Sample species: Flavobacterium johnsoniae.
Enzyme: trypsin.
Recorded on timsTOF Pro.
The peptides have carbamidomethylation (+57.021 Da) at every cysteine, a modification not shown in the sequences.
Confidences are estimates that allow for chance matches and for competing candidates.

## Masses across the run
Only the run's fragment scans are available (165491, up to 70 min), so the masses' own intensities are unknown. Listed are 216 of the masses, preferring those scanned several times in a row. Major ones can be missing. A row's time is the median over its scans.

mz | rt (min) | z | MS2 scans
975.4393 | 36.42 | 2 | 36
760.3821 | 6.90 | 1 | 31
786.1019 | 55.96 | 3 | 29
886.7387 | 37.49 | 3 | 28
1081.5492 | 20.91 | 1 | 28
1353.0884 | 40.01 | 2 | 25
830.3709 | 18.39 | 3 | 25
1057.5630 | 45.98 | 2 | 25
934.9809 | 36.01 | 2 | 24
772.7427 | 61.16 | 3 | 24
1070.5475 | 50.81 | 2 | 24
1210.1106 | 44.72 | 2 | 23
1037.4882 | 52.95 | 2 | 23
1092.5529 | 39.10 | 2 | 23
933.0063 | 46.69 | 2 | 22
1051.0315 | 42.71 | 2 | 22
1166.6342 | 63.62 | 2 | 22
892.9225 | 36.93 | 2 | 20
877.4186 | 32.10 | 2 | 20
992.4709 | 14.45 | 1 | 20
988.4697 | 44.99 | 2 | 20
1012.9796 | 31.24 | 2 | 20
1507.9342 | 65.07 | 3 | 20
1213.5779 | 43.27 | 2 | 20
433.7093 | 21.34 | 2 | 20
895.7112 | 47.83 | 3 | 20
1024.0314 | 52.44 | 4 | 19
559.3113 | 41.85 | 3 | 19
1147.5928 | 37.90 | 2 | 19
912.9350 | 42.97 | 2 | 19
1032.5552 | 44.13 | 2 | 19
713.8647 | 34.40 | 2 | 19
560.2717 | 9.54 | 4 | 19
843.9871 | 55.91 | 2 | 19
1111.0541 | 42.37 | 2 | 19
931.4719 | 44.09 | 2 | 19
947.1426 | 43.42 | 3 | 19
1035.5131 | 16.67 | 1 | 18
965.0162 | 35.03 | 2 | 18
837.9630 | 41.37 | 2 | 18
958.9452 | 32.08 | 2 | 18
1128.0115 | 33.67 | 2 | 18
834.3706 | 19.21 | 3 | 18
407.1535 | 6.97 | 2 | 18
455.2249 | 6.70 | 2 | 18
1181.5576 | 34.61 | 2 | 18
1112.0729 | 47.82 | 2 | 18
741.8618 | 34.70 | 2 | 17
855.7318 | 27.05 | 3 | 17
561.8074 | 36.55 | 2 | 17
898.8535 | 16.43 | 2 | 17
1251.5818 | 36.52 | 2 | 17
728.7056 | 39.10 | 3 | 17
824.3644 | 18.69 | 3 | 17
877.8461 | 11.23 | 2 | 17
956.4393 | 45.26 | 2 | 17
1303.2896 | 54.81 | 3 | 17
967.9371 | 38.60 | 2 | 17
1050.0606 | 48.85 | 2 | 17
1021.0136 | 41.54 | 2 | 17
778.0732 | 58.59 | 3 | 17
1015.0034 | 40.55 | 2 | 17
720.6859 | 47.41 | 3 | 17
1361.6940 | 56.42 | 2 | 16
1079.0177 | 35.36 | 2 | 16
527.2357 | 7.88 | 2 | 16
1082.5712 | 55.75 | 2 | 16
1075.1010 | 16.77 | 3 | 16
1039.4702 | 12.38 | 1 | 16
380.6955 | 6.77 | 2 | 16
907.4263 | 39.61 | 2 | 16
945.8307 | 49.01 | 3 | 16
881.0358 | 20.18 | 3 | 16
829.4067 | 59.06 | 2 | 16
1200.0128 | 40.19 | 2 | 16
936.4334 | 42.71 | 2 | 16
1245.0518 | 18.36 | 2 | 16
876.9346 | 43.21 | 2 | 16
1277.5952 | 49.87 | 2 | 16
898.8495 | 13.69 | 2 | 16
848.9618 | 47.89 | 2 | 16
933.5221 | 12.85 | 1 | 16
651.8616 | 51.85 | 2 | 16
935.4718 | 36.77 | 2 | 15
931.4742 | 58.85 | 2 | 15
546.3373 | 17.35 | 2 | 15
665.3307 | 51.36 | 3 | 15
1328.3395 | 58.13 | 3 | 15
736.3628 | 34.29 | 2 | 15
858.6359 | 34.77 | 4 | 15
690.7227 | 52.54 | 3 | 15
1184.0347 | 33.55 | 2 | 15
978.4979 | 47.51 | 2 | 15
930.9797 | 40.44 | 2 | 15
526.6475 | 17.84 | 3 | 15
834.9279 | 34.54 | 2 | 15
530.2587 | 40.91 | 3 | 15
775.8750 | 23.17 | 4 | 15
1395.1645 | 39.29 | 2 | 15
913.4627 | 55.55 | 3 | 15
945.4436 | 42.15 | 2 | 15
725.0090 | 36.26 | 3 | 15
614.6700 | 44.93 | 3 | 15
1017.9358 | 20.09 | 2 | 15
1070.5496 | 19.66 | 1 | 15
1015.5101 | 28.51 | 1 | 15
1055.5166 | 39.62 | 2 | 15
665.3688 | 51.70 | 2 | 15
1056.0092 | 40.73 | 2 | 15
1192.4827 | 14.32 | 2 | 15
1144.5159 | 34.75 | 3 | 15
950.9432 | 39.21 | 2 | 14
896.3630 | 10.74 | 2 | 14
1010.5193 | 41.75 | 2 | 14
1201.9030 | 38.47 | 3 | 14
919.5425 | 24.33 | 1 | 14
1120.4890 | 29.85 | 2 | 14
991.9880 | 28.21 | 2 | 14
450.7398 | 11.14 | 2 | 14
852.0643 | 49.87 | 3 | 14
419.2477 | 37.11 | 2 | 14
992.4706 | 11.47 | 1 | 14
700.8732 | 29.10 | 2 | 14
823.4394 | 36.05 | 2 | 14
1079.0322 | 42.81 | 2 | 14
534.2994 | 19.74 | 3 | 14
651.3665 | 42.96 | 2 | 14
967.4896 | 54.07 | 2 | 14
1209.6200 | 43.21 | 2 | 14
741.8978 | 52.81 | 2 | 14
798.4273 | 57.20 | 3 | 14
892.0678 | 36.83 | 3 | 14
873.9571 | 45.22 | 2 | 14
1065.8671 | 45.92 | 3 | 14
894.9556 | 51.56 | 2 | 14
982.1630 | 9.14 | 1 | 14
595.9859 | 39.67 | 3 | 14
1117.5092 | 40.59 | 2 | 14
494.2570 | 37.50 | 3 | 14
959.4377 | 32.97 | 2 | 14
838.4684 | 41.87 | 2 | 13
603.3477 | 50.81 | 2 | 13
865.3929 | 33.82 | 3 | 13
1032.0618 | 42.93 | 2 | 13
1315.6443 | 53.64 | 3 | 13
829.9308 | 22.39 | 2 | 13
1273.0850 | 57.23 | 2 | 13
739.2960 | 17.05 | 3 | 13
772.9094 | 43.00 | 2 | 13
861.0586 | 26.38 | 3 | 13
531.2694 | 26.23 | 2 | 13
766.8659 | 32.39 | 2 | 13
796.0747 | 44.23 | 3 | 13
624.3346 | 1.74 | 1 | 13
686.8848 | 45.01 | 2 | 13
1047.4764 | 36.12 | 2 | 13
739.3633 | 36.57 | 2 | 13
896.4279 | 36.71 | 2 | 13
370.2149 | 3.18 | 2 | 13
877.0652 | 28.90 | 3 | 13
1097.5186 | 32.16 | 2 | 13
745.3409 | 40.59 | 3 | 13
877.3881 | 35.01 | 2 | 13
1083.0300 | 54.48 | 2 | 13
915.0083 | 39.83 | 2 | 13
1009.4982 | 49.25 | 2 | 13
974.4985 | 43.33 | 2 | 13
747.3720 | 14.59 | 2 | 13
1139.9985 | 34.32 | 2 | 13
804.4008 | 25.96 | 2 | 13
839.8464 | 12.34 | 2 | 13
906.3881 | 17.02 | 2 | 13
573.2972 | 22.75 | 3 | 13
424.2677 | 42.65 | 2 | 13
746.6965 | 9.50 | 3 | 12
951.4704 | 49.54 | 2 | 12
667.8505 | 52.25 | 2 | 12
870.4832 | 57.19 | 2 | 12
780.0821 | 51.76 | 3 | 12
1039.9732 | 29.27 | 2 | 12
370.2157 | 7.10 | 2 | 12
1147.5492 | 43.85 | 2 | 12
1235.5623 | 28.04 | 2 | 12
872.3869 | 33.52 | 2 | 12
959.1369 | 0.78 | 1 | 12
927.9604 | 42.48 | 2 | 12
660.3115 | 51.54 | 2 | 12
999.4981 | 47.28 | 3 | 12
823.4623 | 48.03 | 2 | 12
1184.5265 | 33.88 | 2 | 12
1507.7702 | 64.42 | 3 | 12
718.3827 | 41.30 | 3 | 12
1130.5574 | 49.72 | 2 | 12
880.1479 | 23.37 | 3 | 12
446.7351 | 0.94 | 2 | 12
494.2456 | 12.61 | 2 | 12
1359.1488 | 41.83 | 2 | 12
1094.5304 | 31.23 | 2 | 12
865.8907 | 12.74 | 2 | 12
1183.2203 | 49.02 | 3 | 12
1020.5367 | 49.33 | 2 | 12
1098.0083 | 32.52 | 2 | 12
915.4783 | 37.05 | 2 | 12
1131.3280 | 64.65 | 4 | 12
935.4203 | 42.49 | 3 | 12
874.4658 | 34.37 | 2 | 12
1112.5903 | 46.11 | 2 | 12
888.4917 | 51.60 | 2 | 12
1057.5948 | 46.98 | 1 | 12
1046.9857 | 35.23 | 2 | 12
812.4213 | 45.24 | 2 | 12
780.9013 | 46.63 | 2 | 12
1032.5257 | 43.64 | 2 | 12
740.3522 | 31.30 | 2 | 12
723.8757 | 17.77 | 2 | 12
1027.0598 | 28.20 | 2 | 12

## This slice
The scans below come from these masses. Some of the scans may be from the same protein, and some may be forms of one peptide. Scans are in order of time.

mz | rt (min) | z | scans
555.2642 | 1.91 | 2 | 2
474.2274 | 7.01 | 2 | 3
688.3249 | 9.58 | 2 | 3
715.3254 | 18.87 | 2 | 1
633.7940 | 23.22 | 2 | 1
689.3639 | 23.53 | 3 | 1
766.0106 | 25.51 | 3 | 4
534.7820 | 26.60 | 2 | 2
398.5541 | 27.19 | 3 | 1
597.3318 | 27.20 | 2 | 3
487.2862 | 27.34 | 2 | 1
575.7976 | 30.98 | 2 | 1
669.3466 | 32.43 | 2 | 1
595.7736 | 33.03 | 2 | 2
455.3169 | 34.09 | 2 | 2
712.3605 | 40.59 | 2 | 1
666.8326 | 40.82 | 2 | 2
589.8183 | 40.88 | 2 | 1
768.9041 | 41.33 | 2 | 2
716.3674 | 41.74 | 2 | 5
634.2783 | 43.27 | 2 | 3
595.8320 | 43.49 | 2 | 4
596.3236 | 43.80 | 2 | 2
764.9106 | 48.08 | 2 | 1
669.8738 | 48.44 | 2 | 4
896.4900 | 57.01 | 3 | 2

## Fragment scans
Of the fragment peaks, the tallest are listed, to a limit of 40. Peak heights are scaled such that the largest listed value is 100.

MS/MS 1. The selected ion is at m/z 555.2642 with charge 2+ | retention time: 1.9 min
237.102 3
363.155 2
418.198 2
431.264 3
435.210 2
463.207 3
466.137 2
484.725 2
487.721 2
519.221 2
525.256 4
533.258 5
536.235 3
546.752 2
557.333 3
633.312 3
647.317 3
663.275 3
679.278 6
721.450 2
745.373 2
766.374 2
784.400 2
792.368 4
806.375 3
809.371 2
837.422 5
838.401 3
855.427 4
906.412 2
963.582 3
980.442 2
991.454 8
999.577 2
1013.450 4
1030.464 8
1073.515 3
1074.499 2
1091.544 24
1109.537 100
Rank 1: no reliable match

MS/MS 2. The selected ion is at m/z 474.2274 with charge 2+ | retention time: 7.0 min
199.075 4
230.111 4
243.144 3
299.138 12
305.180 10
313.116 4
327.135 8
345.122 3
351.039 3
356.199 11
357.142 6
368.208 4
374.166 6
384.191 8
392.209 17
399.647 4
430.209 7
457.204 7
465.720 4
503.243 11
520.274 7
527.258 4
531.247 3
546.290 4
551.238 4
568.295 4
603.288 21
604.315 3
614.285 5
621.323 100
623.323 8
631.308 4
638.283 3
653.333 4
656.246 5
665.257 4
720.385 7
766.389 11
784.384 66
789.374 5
Rank 1: YYTQSGTK [firm, 99%]
From: DUF3570 domain-containing protein (Fjoh_3759, A5FDE8)
Identified fragments: 621.323 y6; 784.384 y7; 392.209 y4; 299.138 a2; 503.243 y5-17; 305.180 y3; 327.135 b2; 520.274 y5; 374.166 internal TQSG; 465.720 precursor-17^2

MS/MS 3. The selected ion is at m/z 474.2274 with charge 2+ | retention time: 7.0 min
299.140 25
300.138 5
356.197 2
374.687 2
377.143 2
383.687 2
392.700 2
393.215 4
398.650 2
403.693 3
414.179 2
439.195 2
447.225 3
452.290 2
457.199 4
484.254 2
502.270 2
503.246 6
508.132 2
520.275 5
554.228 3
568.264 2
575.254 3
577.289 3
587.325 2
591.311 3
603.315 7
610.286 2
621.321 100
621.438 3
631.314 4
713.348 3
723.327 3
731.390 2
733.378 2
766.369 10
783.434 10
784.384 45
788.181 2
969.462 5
Same precursor as scan 2 and at about the same time. Recurring here: scan 2's y5, y6 and y7.
Rank 1: YYTQSGTK [good, 90%]
From: DUF3570 domain-containing protein (Fjoh_3759, A5FDE8)
Identified fragments: 621.321 y6; 784.384 y7; 299.140 a2; 766.369 y7-18; 603.315 y6-18; 503.246 y5-17; 520.275 y5; 383.687 y7-18^2; 392.700 y7^2; 502.270 y5-18

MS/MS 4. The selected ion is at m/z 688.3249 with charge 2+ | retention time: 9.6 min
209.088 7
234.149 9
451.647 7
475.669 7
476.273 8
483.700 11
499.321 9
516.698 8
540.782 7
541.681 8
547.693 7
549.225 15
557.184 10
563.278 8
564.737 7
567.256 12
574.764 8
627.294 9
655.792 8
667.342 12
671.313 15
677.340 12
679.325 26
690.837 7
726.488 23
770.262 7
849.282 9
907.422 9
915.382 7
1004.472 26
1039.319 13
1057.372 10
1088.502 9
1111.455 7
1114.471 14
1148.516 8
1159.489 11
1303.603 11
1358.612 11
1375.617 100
Rank 1: QVQNNDNSEISK [good, 90%]
From: DUF5655 domain-containing protein (Fjoh_4398, A5FBL6)
Identified fragments: 679.325 precursor-18^2; 677.340 y6; 567.256 b5-17; 234.149 y2; 574.764 y10^2; 1148.516 y10; 476.273 y4

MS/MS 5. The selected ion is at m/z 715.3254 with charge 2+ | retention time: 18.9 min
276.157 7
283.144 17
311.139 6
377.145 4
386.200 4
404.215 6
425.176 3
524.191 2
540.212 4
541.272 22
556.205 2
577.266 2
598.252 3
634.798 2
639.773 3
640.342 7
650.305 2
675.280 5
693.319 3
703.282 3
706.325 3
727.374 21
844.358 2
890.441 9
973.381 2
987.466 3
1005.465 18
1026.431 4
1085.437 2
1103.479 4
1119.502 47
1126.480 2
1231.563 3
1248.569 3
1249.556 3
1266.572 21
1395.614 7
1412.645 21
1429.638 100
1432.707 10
Rank 1: YFNDYSVHQEK [firm, 99%]
From: DUF3570 domain-containing protein (Fjoh_3759, A5FDE8)
Identified fragments: 1429.638 precursor; 1119.502 y9; 541.272 y4; 727.374 y6; 1266.572 y10; 1005.465 y8; 283.144 a2; 890.441 y7; 640.342 y5; 276.157 y2; 404.215 y3; 311.139 b2; 675.280 a5; 377.145 internal FND; 1026.431 b8; 540.212 b4; 386.200 y3-18; 703.282 b5; 1249.556 y10-17; 706.325 precursor-18^2; 1248.569 y10-18; 425.176 b3; 987.466 y8-18

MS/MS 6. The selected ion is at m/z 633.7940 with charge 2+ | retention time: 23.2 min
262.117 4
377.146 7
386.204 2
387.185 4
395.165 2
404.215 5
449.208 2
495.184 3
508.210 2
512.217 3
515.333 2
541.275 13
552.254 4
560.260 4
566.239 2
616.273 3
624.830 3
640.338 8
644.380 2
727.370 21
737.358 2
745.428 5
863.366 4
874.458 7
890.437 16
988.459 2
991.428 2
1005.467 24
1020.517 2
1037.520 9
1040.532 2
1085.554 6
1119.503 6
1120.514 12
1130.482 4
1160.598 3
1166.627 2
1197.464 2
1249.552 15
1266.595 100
Compared with scan 5, this peptide measures about 163.06 Da lighter. The peaks in common include that scan's y3, y4, y5, y6, y7, y8 and y9. Shifted by that mass: scan 5's b3 to 262.117 (b2 here), b4 to 377.146 (b3 here), b8 to 863.366 (b7 here).
Rank 1: FNDYSVHQEK [firm, 99%]
From: DUF3570 domain-containing protein (Fjoh_3759, A5FDE8)
Identified fragments: 1005.467 y8; 727.370 y6; 890.437 y7; 541.275 y4; 640.338 y5; 377.146 b3; 1119.503 y9; 404.215 y3; 262.117 b2; 560.260 y9^2; 863.366 b7; 387.185 y3-17; 395.165 internal HQE; 386.204 y3-18; 991.428 b8

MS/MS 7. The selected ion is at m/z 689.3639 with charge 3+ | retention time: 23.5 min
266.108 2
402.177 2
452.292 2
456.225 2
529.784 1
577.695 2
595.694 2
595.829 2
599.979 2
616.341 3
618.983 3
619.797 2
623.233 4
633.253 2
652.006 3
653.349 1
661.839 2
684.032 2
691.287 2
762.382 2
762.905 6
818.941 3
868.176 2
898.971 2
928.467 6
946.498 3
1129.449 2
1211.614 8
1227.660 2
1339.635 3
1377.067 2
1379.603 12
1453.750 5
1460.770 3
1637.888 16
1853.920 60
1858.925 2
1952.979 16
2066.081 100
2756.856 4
Rank 1: IVGCIAIQHQSKDEAQLR [good, 90%]
From: GCN5-related N-acetyltransferase (Fjoh_2015, A5FIB9)
Identified fragments: 2066.081 precursor; 1853.920 y16; 1952.979 y17; 1211.614 y10; 928.467 y8-18; 616.341 y5; 946.498 y8; 818.941 y14^2; 898.971 y15^2; 661.839 y11-17^2; 402.177 internal GCIA

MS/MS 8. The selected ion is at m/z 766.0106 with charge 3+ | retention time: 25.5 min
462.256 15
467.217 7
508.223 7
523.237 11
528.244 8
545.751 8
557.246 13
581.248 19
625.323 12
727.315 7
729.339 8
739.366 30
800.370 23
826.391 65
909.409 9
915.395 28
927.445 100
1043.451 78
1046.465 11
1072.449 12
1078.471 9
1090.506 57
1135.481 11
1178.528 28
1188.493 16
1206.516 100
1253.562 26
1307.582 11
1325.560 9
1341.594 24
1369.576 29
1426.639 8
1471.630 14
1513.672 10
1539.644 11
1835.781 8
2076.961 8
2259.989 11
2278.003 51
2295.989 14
Rank 1: GYAQHTAADQYYTSNYDLSK [firm, 99%]
From: DUF3570 domain-containing protein (Fjoh_3759, A5FDE8)
Identified fragments: 927.445 y8; 1206.516 b11; 1043.451 b10; 826.391 y7; 1090.506 y9; 739.366 y6; 1369.576 b12; 1178.528 a11; 915.395 b9; 1253.562 y10; 1341.594 a12; 800.370 b8; 1188.493 b11-18; 462.256 y4; 557.246 b5; 625.323 y5; 1539.644 b14-18; 729.339 b7; 545.751 y9^2; 727.315 b13-17^2

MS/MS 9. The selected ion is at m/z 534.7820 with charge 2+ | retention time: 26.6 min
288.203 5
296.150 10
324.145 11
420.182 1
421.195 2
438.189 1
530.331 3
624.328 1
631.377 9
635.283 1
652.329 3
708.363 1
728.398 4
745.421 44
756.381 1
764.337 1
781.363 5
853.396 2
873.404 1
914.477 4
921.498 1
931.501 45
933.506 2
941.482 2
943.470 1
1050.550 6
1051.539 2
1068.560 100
Rank 1: HWNTLEIR [firm, 99%]
From: DUF3570 domain-containing protein (Fjoh_3759, A5FDE8)
Identified fragments: 1068.560 precursor; 931.501 y7; 745.421 y6; 324.145 b2; 296.150 a2; 631.377 y5; 781.363 b6; 288.203 y2; 914.477 y7-17; 728.398 y6-17; 530.331 y4; 764.337 b6-17; 438.189 b3; 420.182 b3-18

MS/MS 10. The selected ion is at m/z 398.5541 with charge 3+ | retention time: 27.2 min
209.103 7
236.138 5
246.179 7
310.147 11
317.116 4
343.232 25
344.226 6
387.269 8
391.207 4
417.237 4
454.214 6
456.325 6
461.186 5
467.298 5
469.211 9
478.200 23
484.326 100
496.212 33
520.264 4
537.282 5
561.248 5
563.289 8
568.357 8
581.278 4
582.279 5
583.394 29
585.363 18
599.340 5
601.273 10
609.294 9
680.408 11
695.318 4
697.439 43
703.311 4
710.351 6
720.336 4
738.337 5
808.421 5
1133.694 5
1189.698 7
Rank 1: AHTADLEIPVK [firm, 99%]
From: DUF3570 domain-containing protein (Fjoh_3759, A5FDE8)
Identified fragments: 496.212 b5; 343.232 y3; 478.200 b5-18; 585.363 y5; 310.147 b3; 609.294 b6; 209.103 b2; 246.179 y2; 738.337 b7; 720.336 b7-18

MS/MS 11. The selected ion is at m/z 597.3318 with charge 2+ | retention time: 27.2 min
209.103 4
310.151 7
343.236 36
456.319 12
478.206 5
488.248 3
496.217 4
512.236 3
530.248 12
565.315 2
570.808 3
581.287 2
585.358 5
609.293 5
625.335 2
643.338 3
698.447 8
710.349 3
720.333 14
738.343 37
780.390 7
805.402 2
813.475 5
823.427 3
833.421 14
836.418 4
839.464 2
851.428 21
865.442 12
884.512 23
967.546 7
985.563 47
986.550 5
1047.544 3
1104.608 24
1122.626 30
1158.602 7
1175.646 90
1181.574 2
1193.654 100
Same neutral mass as scan 10, at another charge and at about the same time. The peaks in common include scan 10's b2, b3, b5, b6, b7, y3 and y5.
Rank 1: AHTADLEIPVK [firm, 99%]
From: DUF3570 domain-containing protein (Fjoh_3759, A5FDE8)
Identified fragments: 1193.654 precursor; 985.563 y9; 738.343 b7; 343.236 y3; 1122.626 y10; 1104.608 y10-18; 884.512 y8; 851.428 b8; 720.333 b7-18; 833.421 b8-18; 456.319 y4; 698.447 y6; 967.546 y9-18; 310.151 b3; 813.475 y7; 478.206 b5-18; 585.358 y5; 609.293 b6; 496.217 b5; 209.103 b2; 1047.544 b10; 710.349 a7

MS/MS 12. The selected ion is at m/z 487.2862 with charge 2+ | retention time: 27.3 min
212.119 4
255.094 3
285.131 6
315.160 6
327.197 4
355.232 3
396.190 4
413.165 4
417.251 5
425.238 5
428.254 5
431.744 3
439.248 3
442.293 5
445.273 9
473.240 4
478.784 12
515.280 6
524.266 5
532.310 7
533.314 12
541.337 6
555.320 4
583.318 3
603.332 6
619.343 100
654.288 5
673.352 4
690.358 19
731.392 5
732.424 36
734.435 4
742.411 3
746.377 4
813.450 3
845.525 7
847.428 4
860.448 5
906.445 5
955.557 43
Rank 1: QLLSSLNAK [firm, 99%]
From: GCN5-related N-acetyltransferase (Fjoh_2015, A5FIB9)
Identified fragments: 619.343 y6; 732.424 y7; 445.273 y4; 845.525 y8; 532.310 y5; 515.280 y5-17; 315.160 y3-17; 425.238 b4-17; 428.254 y4-17; 355.232 b3

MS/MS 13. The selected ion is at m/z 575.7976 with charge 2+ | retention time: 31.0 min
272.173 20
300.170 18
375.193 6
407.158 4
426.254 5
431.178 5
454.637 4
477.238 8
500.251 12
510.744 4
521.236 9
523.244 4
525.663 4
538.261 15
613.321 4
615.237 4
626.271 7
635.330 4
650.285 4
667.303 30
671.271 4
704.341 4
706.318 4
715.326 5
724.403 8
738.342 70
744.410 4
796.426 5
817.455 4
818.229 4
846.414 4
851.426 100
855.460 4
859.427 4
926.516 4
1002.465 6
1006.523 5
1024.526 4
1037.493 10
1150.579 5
Rank 1: IWIAEYNNK [firm, 99%]
From: GCN5-related N-acetyltransferase (Fjoh_2015, A5FIB9)
Identified fragments: 851.426 y7; 738.342 y6; 667.303 y5; 272.173 a2; 300.170 b2; 538.261 y4; 500.251 internal WIAE; 1037.493 y8; 521.236 y4-17; 375.193 y3; 1150.579 precursor; 407.158 internal EYN; 650.285 y5-17; 510.744 y8-17^2

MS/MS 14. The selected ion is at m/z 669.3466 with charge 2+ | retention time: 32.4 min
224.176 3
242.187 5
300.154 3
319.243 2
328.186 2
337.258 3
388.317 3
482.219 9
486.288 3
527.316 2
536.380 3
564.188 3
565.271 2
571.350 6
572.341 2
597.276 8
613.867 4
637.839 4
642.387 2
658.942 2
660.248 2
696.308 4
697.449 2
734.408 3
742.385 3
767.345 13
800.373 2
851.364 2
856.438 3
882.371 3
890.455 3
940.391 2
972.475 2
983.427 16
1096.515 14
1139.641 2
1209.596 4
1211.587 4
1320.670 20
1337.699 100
Rank 1: KLLTDAVDFCR [firm, 99%]
From: GCN5-related N-acetyltransferase (Fjoh_2015, A5FIB9)
Identified fragments: 1337.699 precursor; 983.427 y8; 1096.515 y9; 767.345 y6; 482.219 y3; 571.350 b5; 242.187 b2; 1209.596 y10; 696.308 y5; 224.176 b2-18; 882.371 y7; 337.258 b3-18; 642.387 b6

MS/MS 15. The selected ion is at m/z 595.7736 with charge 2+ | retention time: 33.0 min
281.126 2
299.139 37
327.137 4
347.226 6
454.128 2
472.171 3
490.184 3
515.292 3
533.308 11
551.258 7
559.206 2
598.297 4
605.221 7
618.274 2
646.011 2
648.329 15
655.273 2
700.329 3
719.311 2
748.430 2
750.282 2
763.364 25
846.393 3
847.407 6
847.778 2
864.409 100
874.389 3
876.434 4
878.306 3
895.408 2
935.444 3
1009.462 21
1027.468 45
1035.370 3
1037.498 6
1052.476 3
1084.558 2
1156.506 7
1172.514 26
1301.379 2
Rank 1: YYTDDWSLK [firm, 99%]
From: DUF3570 domain-containing protein (Fjoh_3759, A5FDE8)
Identified fragments: 864.409 y7; 1027.468 y8; 299.139 a2; 763.364 y6; 1009.462 y8-18; 648.329 y5; 533.308 y4; 347.226 y3; 327.137 b2; 846.393 y7-18; 515.292 y4-18

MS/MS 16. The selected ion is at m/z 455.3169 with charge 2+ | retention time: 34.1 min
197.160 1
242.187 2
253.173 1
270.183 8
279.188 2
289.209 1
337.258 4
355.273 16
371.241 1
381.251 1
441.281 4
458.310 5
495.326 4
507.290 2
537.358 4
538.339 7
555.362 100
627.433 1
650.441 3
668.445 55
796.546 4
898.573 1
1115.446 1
Rank 1: LKIPLGIR [firm, 99%]
From: DUF3570 domain-containing protein (Fjoh_3759, A5FDE8)
Identified fragments: 555.362 y5; 668.445 y6; 355.273 b3; 538.339 y5-17; 458.310 y4; 796.546 y7; 441.281 y4-17; 337.258 b3-18; 242.187 b2; 381.251 internal IPLG

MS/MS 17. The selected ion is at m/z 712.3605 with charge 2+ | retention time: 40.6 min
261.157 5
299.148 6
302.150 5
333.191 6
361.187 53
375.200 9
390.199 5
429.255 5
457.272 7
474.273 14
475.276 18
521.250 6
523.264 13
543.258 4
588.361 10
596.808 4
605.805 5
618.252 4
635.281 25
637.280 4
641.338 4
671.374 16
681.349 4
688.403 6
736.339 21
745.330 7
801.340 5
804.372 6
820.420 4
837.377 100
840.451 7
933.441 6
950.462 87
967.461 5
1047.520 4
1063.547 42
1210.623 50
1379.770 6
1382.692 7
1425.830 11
Rank 1: NVFLLTTNMQDK [good, 90%]
From: GCN5-related N-acetyltransferase (Fjoh_2015, A5FIB9)
Identified fragments: 837.377 y7; 950.462 y8; 361.187 b3; 1210.623 y10; 1063.547 y9; 635.281 y5; 671.374 b6-17; 474.273 b4; 933.441 y8-17; 333.191 a3; 688.403 b6; 390.199 y3; 605.805 y10^2; 596.808 y10-18^2; 618.252 y5-17

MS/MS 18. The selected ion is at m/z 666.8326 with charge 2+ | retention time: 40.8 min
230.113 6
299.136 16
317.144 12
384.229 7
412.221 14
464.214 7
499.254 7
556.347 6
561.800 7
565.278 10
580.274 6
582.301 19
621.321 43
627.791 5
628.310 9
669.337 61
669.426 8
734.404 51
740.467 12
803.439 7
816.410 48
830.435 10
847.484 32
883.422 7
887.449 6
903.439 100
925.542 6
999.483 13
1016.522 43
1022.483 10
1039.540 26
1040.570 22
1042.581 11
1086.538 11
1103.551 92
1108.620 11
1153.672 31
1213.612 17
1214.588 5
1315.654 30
Rank 1: TQSLSFSPFYR [firm, 99%]
From: DUF3570 domain-containing protein (Fjoh_3759, A5FDE8)
Identified fragments: 903.439 y7; 1103.551 y9; 669.337 y5; 816.410 y6; 1016.522 y8; 582.301 y4; 1213.612 y10-18; 299.136 b3-18; 412.221 b4-18; 999.483 y8-17; 317.144 b3; 1086.538 y9-17; 565.278 y4-17; 499.254 b5-18; 230.113 b2; 1214.588 y10-17

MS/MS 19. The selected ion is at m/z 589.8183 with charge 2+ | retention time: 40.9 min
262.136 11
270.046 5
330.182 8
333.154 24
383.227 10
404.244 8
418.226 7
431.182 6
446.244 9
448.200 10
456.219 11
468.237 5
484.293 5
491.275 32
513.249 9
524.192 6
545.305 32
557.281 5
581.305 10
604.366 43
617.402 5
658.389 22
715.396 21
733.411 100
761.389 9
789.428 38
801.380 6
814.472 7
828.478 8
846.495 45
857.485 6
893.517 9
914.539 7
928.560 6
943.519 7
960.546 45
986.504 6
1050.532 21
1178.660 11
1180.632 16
Rank 1: AFNIELSSLGK [good, 90%]
From: GCN5-related N-acetyltransferase (Fjoh_2015, A5FIB9)
Identified fragments: 733.411 y7; 846.495 y8; 960.546 y9; 604.366 y6; 545.305 y10-18^2; 491.275 y5; 333.154 b3; 715.396 y7-18; 581.305 precursor-17^2; 446.244 b4; 828.478 y8-18; 404.244 y4; 943.519 y9-17; 557.281 b5-18

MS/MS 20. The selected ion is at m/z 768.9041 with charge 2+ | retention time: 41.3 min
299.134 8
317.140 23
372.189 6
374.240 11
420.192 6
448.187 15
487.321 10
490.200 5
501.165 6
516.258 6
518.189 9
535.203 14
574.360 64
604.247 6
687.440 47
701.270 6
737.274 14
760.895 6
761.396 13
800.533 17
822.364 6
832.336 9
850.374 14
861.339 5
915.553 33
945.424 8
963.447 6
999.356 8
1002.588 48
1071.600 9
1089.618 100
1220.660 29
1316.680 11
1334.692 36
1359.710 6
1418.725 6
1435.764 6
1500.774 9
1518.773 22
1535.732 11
Rank 1: TTNMSSDIISLNIK [firm, 99%]
From: DUF3570 domain-containing protein (Fjoh_3759, A5FDE8)
Identified fragments: 1089.618 y10; 574.360 y5; 1002.588 y9; 687.440 y6; 1334.692 y12; 915.553 y8; 1220.660 y11; 317.140 b3; 800.533 y7; 448.187 b4; 737.274 b7; 850.374 b8; 1316.680 y12-18; 374.240 y3; 487.321 y4; 1071.600 y10-18; 832.336 b8-18; 518.189 b5-17; 945.424 b9-18; 299.134 b3-18; 1435.764 y13; 420.192 a4; 822.364 a8; 1418.725 y13-17; 604.247 b6-18; 963.447 b9

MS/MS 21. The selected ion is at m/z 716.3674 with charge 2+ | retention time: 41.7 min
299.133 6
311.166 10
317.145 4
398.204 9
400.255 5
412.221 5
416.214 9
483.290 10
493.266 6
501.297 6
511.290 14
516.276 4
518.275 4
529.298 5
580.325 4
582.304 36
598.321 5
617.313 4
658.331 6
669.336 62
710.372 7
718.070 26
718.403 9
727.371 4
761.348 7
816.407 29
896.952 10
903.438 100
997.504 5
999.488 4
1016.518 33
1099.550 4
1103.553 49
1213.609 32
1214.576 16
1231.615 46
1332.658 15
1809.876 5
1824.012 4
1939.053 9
Against scan 18, the neutral mass is about 99.07 Da heavier. The peaks in common include that scan's y4, y5, y6, y7, y8 and y9. Moved by the same mass: scan 18's b3 to 416.214 (b4 here).
Rank 1: VTQSLSFSPFYR [firm, 99%]
From: DUF3570 domain-containing protein (Fjoh_3759, A5FDE8)
Identified fragments: 903.438 y7; 669.336 y5; 1103.553 y9; 1231.615 y10; 582.304 y4; 1016.518 y8; 1213.609 y10-18; 816.407 y6; 1214.576 y10-17; 1332.658 y11; 511.290 b5-18; 398.204 b4-18; 416.214 b4; 299.133 internal TQS-18; 598.321 b6-18; 529.298 b5; 317.145 internal TQS; 999.488 y8-17

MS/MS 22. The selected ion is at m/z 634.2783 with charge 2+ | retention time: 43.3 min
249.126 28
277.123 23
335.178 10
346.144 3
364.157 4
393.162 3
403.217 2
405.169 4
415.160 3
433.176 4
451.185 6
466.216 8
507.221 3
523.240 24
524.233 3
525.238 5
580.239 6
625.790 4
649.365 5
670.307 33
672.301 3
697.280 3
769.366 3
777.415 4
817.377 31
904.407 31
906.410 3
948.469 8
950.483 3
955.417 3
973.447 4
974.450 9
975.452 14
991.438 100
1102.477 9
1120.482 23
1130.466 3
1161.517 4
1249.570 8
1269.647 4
Rank 1: FESSFFGMGMK [firm, 99%]
From: DUF3570 domain-containing protein (Fjoh_3759, A5FDE8)
Identified fragments: 991.438 y9; 670.307 y6; 817.377 y7; 904.407 y8; 249.126 a2; 523.240 y5; 277.123 b2; 1120.482 y10; 335.178 y3; 1102.477 y10-18; 466.216 y4; 580.239 b5-18; 451.185 b4; 433.176 b4-18; 364.157 b3; 346.144 b3-18; 393.162 internal FGMG

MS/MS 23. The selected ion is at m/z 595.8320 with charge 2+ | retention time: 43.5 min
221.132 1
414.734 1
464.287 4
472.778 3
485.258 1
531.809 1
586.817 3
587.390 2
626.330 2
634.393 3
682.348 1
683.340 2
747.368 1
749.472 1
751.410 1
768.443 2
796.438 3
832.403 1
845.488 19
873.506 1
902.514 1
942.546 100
Rank 1: FTPPNGIFGLK [good, 90%]
From: DUF3570 domain-containing protein (Fjoh_3759, A5FDE8)
Identified fragments: 942.546 y9; 845.488 y8; 464.287 y4; 634.393 y6; 586.817 precursor-18^2; 626.330 internal PPNGIF; 414.734 y8-17^2; 221.132 a2

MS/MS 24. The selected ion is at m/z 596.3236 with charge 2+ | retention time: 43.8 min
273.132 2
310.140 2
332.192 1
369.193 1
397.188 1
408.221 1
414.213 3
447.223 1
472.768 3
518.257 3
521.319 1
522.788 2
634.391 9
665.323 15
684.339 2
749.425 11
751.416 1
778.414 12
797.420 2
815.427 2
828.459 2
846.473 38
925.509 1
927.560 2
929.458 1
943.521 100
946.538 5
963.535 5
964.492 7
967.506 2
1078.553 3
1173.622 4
Relative to scan 23, this peptide measures about 0.98 Da heavier. Shared peaks include scan 23's y6. Shifted by that mass: that scan's y8 to 846.473, y9 to 943.521.
Rank 1: FTPPN[Deamidated]GIFGLK [firm, 99%]
From: DUF3570 domain-containing protein (Fjoh_3759, A5FDE8)
Identified fragments: 943.521 y9; 846.473 y8; 749.425 y7; 634.391 y6; 310.140 internal PPN[Deamidated]; 522.788 y10^2

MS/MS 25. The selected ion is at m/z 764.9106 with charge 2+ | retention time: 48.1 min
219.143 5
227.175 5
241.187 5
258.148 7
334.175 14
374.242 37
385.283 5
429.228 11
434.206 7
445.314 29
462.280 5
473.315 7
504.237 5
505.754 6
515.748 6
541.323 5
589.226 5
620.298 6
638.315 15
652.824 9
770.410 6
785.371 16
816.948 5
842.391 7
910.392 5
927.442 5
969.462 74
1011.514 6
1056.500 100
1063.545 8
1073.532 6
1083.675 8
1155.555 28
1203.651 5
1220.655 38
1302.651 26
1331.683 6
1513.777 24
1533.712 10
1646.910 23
Rank 1: IIFVSPSFTDFQK [firm, 99%]
From: DUF5655 domain-containing protein (Fjoh_4398, A5FBL6)
Identified fragments: 1056.500 y9; 969.462 y8; 374.242 b3; 445.314 a4; 1155.555 y10; 1302.651 y11; 785.371 y6; 638.315 y5; 334.175 internal FVS; 473.315 b4; 258.148 y2-17; 620.298 y5-18; 227.175 b2

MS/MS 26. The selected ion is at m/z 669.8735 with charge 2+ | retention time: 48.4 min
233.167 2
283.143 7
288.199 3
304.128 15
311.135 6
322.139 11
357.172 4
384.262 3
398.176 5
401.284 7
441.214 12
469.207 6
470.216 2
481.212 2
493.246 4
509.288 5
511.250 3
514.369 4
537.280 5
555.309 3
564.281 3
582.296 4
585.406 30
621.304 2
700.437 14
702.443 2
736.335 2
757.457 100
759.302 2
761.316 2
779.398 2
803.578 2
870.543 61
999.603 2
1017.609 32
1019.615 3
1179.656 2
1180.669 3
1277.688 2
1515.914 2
Rank 1: ASYFLGDAIIIR [firm, 99%]
From: DUF3570 domain-containing protein (Fjoh_3759, A5FDE8)
Identified fragments: 757.457 y7; 870.543 y8; 1017.609 y9; 585.406 y5; 304.128 b3-18; 700.437 y6; 441.214 a4; 322.139 b3; 401.284 y3; 469.207 b4; 514.369 y4; 582.296 b5; 1180.669 y10; 288.199 y2; 511.250 internal SYFL; 384.262 y3-17; 564.281 b5-18; 621.304 b6-18; 736.335 b7-18; 999.603 y9-18

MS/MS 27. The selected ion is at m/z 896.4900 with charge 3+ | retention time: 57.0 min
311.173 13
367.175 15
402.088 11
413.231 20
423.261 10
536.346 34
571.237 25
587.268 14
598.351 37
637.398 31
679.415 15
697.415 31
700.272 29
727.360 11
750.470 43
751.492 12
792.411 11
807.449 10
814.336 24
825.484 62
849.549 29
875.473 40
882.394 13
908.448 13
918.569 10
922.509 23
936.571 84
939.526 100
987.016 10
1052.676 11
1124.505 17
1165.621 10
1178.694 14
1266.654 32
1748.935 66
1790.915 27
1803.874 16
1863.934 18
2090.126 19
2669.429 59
Rank 1: VLGSIQVQNPETGGEEISVLTLIYK [firm, 99%]
From: Predicted acyltransferase (SAMN05444388_102382, A0A1M5J5B7)
Identified fragments: 939.526 b9; 936.571 y8; 1748.935 y16; 825.484 b8; 750.470 y6; 598.351 b6; 536.346 y4; 1266.654 b12; 697.415 b7; 637.398 y5; 849.549 y7; 571.237 internal PETGGE; 922.509 b9-17; 2090.126 y19; 679.415 b7-18; 1178.694 y10; 1165.621 b11; 918.569 y8-18; 987.016 y18-18^2; 423.261 y3

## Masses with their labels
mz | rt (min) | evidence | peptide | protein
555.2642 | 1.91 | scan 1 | unknown | -
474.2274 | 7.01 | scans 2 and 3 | YYTQSGTK | DUF3570 domain-containing protein (A5FDE8)
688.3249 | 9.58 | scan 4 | QVQNNDNSEISK | DUF5655 domain-containing protein (A5FBL6)
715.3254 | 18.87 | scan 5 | YFNDYSVHQEK | DUF3570 domain-containing protein (A5FDE8)
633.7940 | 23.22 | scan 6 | FNDYSVHQEK | DUF3570 domain-containing protein (A5FDE8)
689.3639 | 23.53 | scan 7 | IVGCIAIQHQSKDEAQLR | GCN5-related N-acetyltransferase (A5FIB9)
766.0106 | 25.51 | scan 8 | GYAQHTAADQYYTSNYDLSK | DUF3570 domain-containing protein (A5FDE8)
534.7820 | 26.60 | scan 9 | HWNTLEIR | DUF3570 domain-containing protein (A5FDE8)
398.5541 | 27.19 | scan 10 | AHTADLEIPVK | DUF3570 domain-containing protein (A5FDE8)
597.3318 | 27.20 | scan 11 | AHTADLEIPVK | DUF3570 domain-containing protein (A5FDE8)
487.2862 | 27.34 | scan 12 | QLLSSLNAK | GCN5-related N-acetyltransferase (A5FIB9)
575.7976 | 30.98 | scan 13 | IWIAEYNNK | GCN5-related N-acetyltransferase (A5FIB9)
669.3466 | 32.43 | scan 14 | KLLTDAVDFCR | GCN5-related N-acetyltransferase (A5FIB9)
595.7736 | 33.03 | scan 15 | YYTDDWSLK | DUF3570 domain-containing protein (A5FDE8)
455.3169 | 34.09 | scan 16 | LKIPLGIR | DUF3570 domain-containing protein (A5FDE8)
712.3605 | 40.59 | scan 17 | NVFLLTTNMQDK | GCN5-related N-acetyltransferase (A5FIB9)
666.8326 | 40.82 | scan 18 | TQSLSFSPFYR | DUF3570 domain-containing protein (A5FDE8)
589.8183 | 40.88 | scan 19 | AFNIELSSLGK | GCN5-related N-acetyltransferase (A5FIB9)
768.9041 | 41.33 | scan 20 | TTNMSSDIISLNIK | DUF3570 domain-containing protein (A5FDE8)
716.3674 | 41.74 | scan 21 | VTQSLSFSPFYR | DUF3570 domain-containing protein (A5FDE8)
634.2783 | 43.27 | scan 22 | FESSFFGMGMK | DUF3570 domain-containing protein (A5FDE8)
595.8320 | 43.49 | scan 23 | FTPPNGIFGLK | DUF3570 domain-containing protein (A5FDE8)
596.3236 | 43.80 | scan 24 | FTPPN[Deamidated]GIFGLK | DUF3570 domain-containing protein (A5FDE8)
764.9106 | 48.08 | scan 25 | IIFVSPSFTDFQK | DUF5655 domain-containing protein (A5FBL6)
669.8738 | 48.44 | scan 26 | ASYFLGDAIIIR | DUF3570 domain-containing protein (A5FDE8)
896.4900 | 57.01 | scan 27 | VLGSIQVQNPETGGEEISVLTLIYK | Predicted acyltransferase (A0A1M5J5B7)

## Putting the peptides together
- Scans 2, 3, 5, 6, 8, 9, 10, 11, 15, 16, 18, 20, 21, 22, 23, 24 and 26: 14 peptides of DUF3570 domain-containing protein (Fjoh_3759, A5FDE8). These scans cover residues 240-250, 256-275, 280-319, 323-372 and 379-392 of its 394 residues.
- Scans 4 and 25: 2 peptides of DUF5655 domain-containing protein (Fjoh_4398, A5FBL6). These scans cover residues 120-132 and 171-182 of its 301 residues.
- Scans 7, 12, 13, 14, 17 and 19: 6 peptides of GCN5-related N-acetyltransferase (Fjoh_2015, A5FIB9). These scans cover residues 88-107, 202-228, 244-254 and 260-271 of its 306 residues.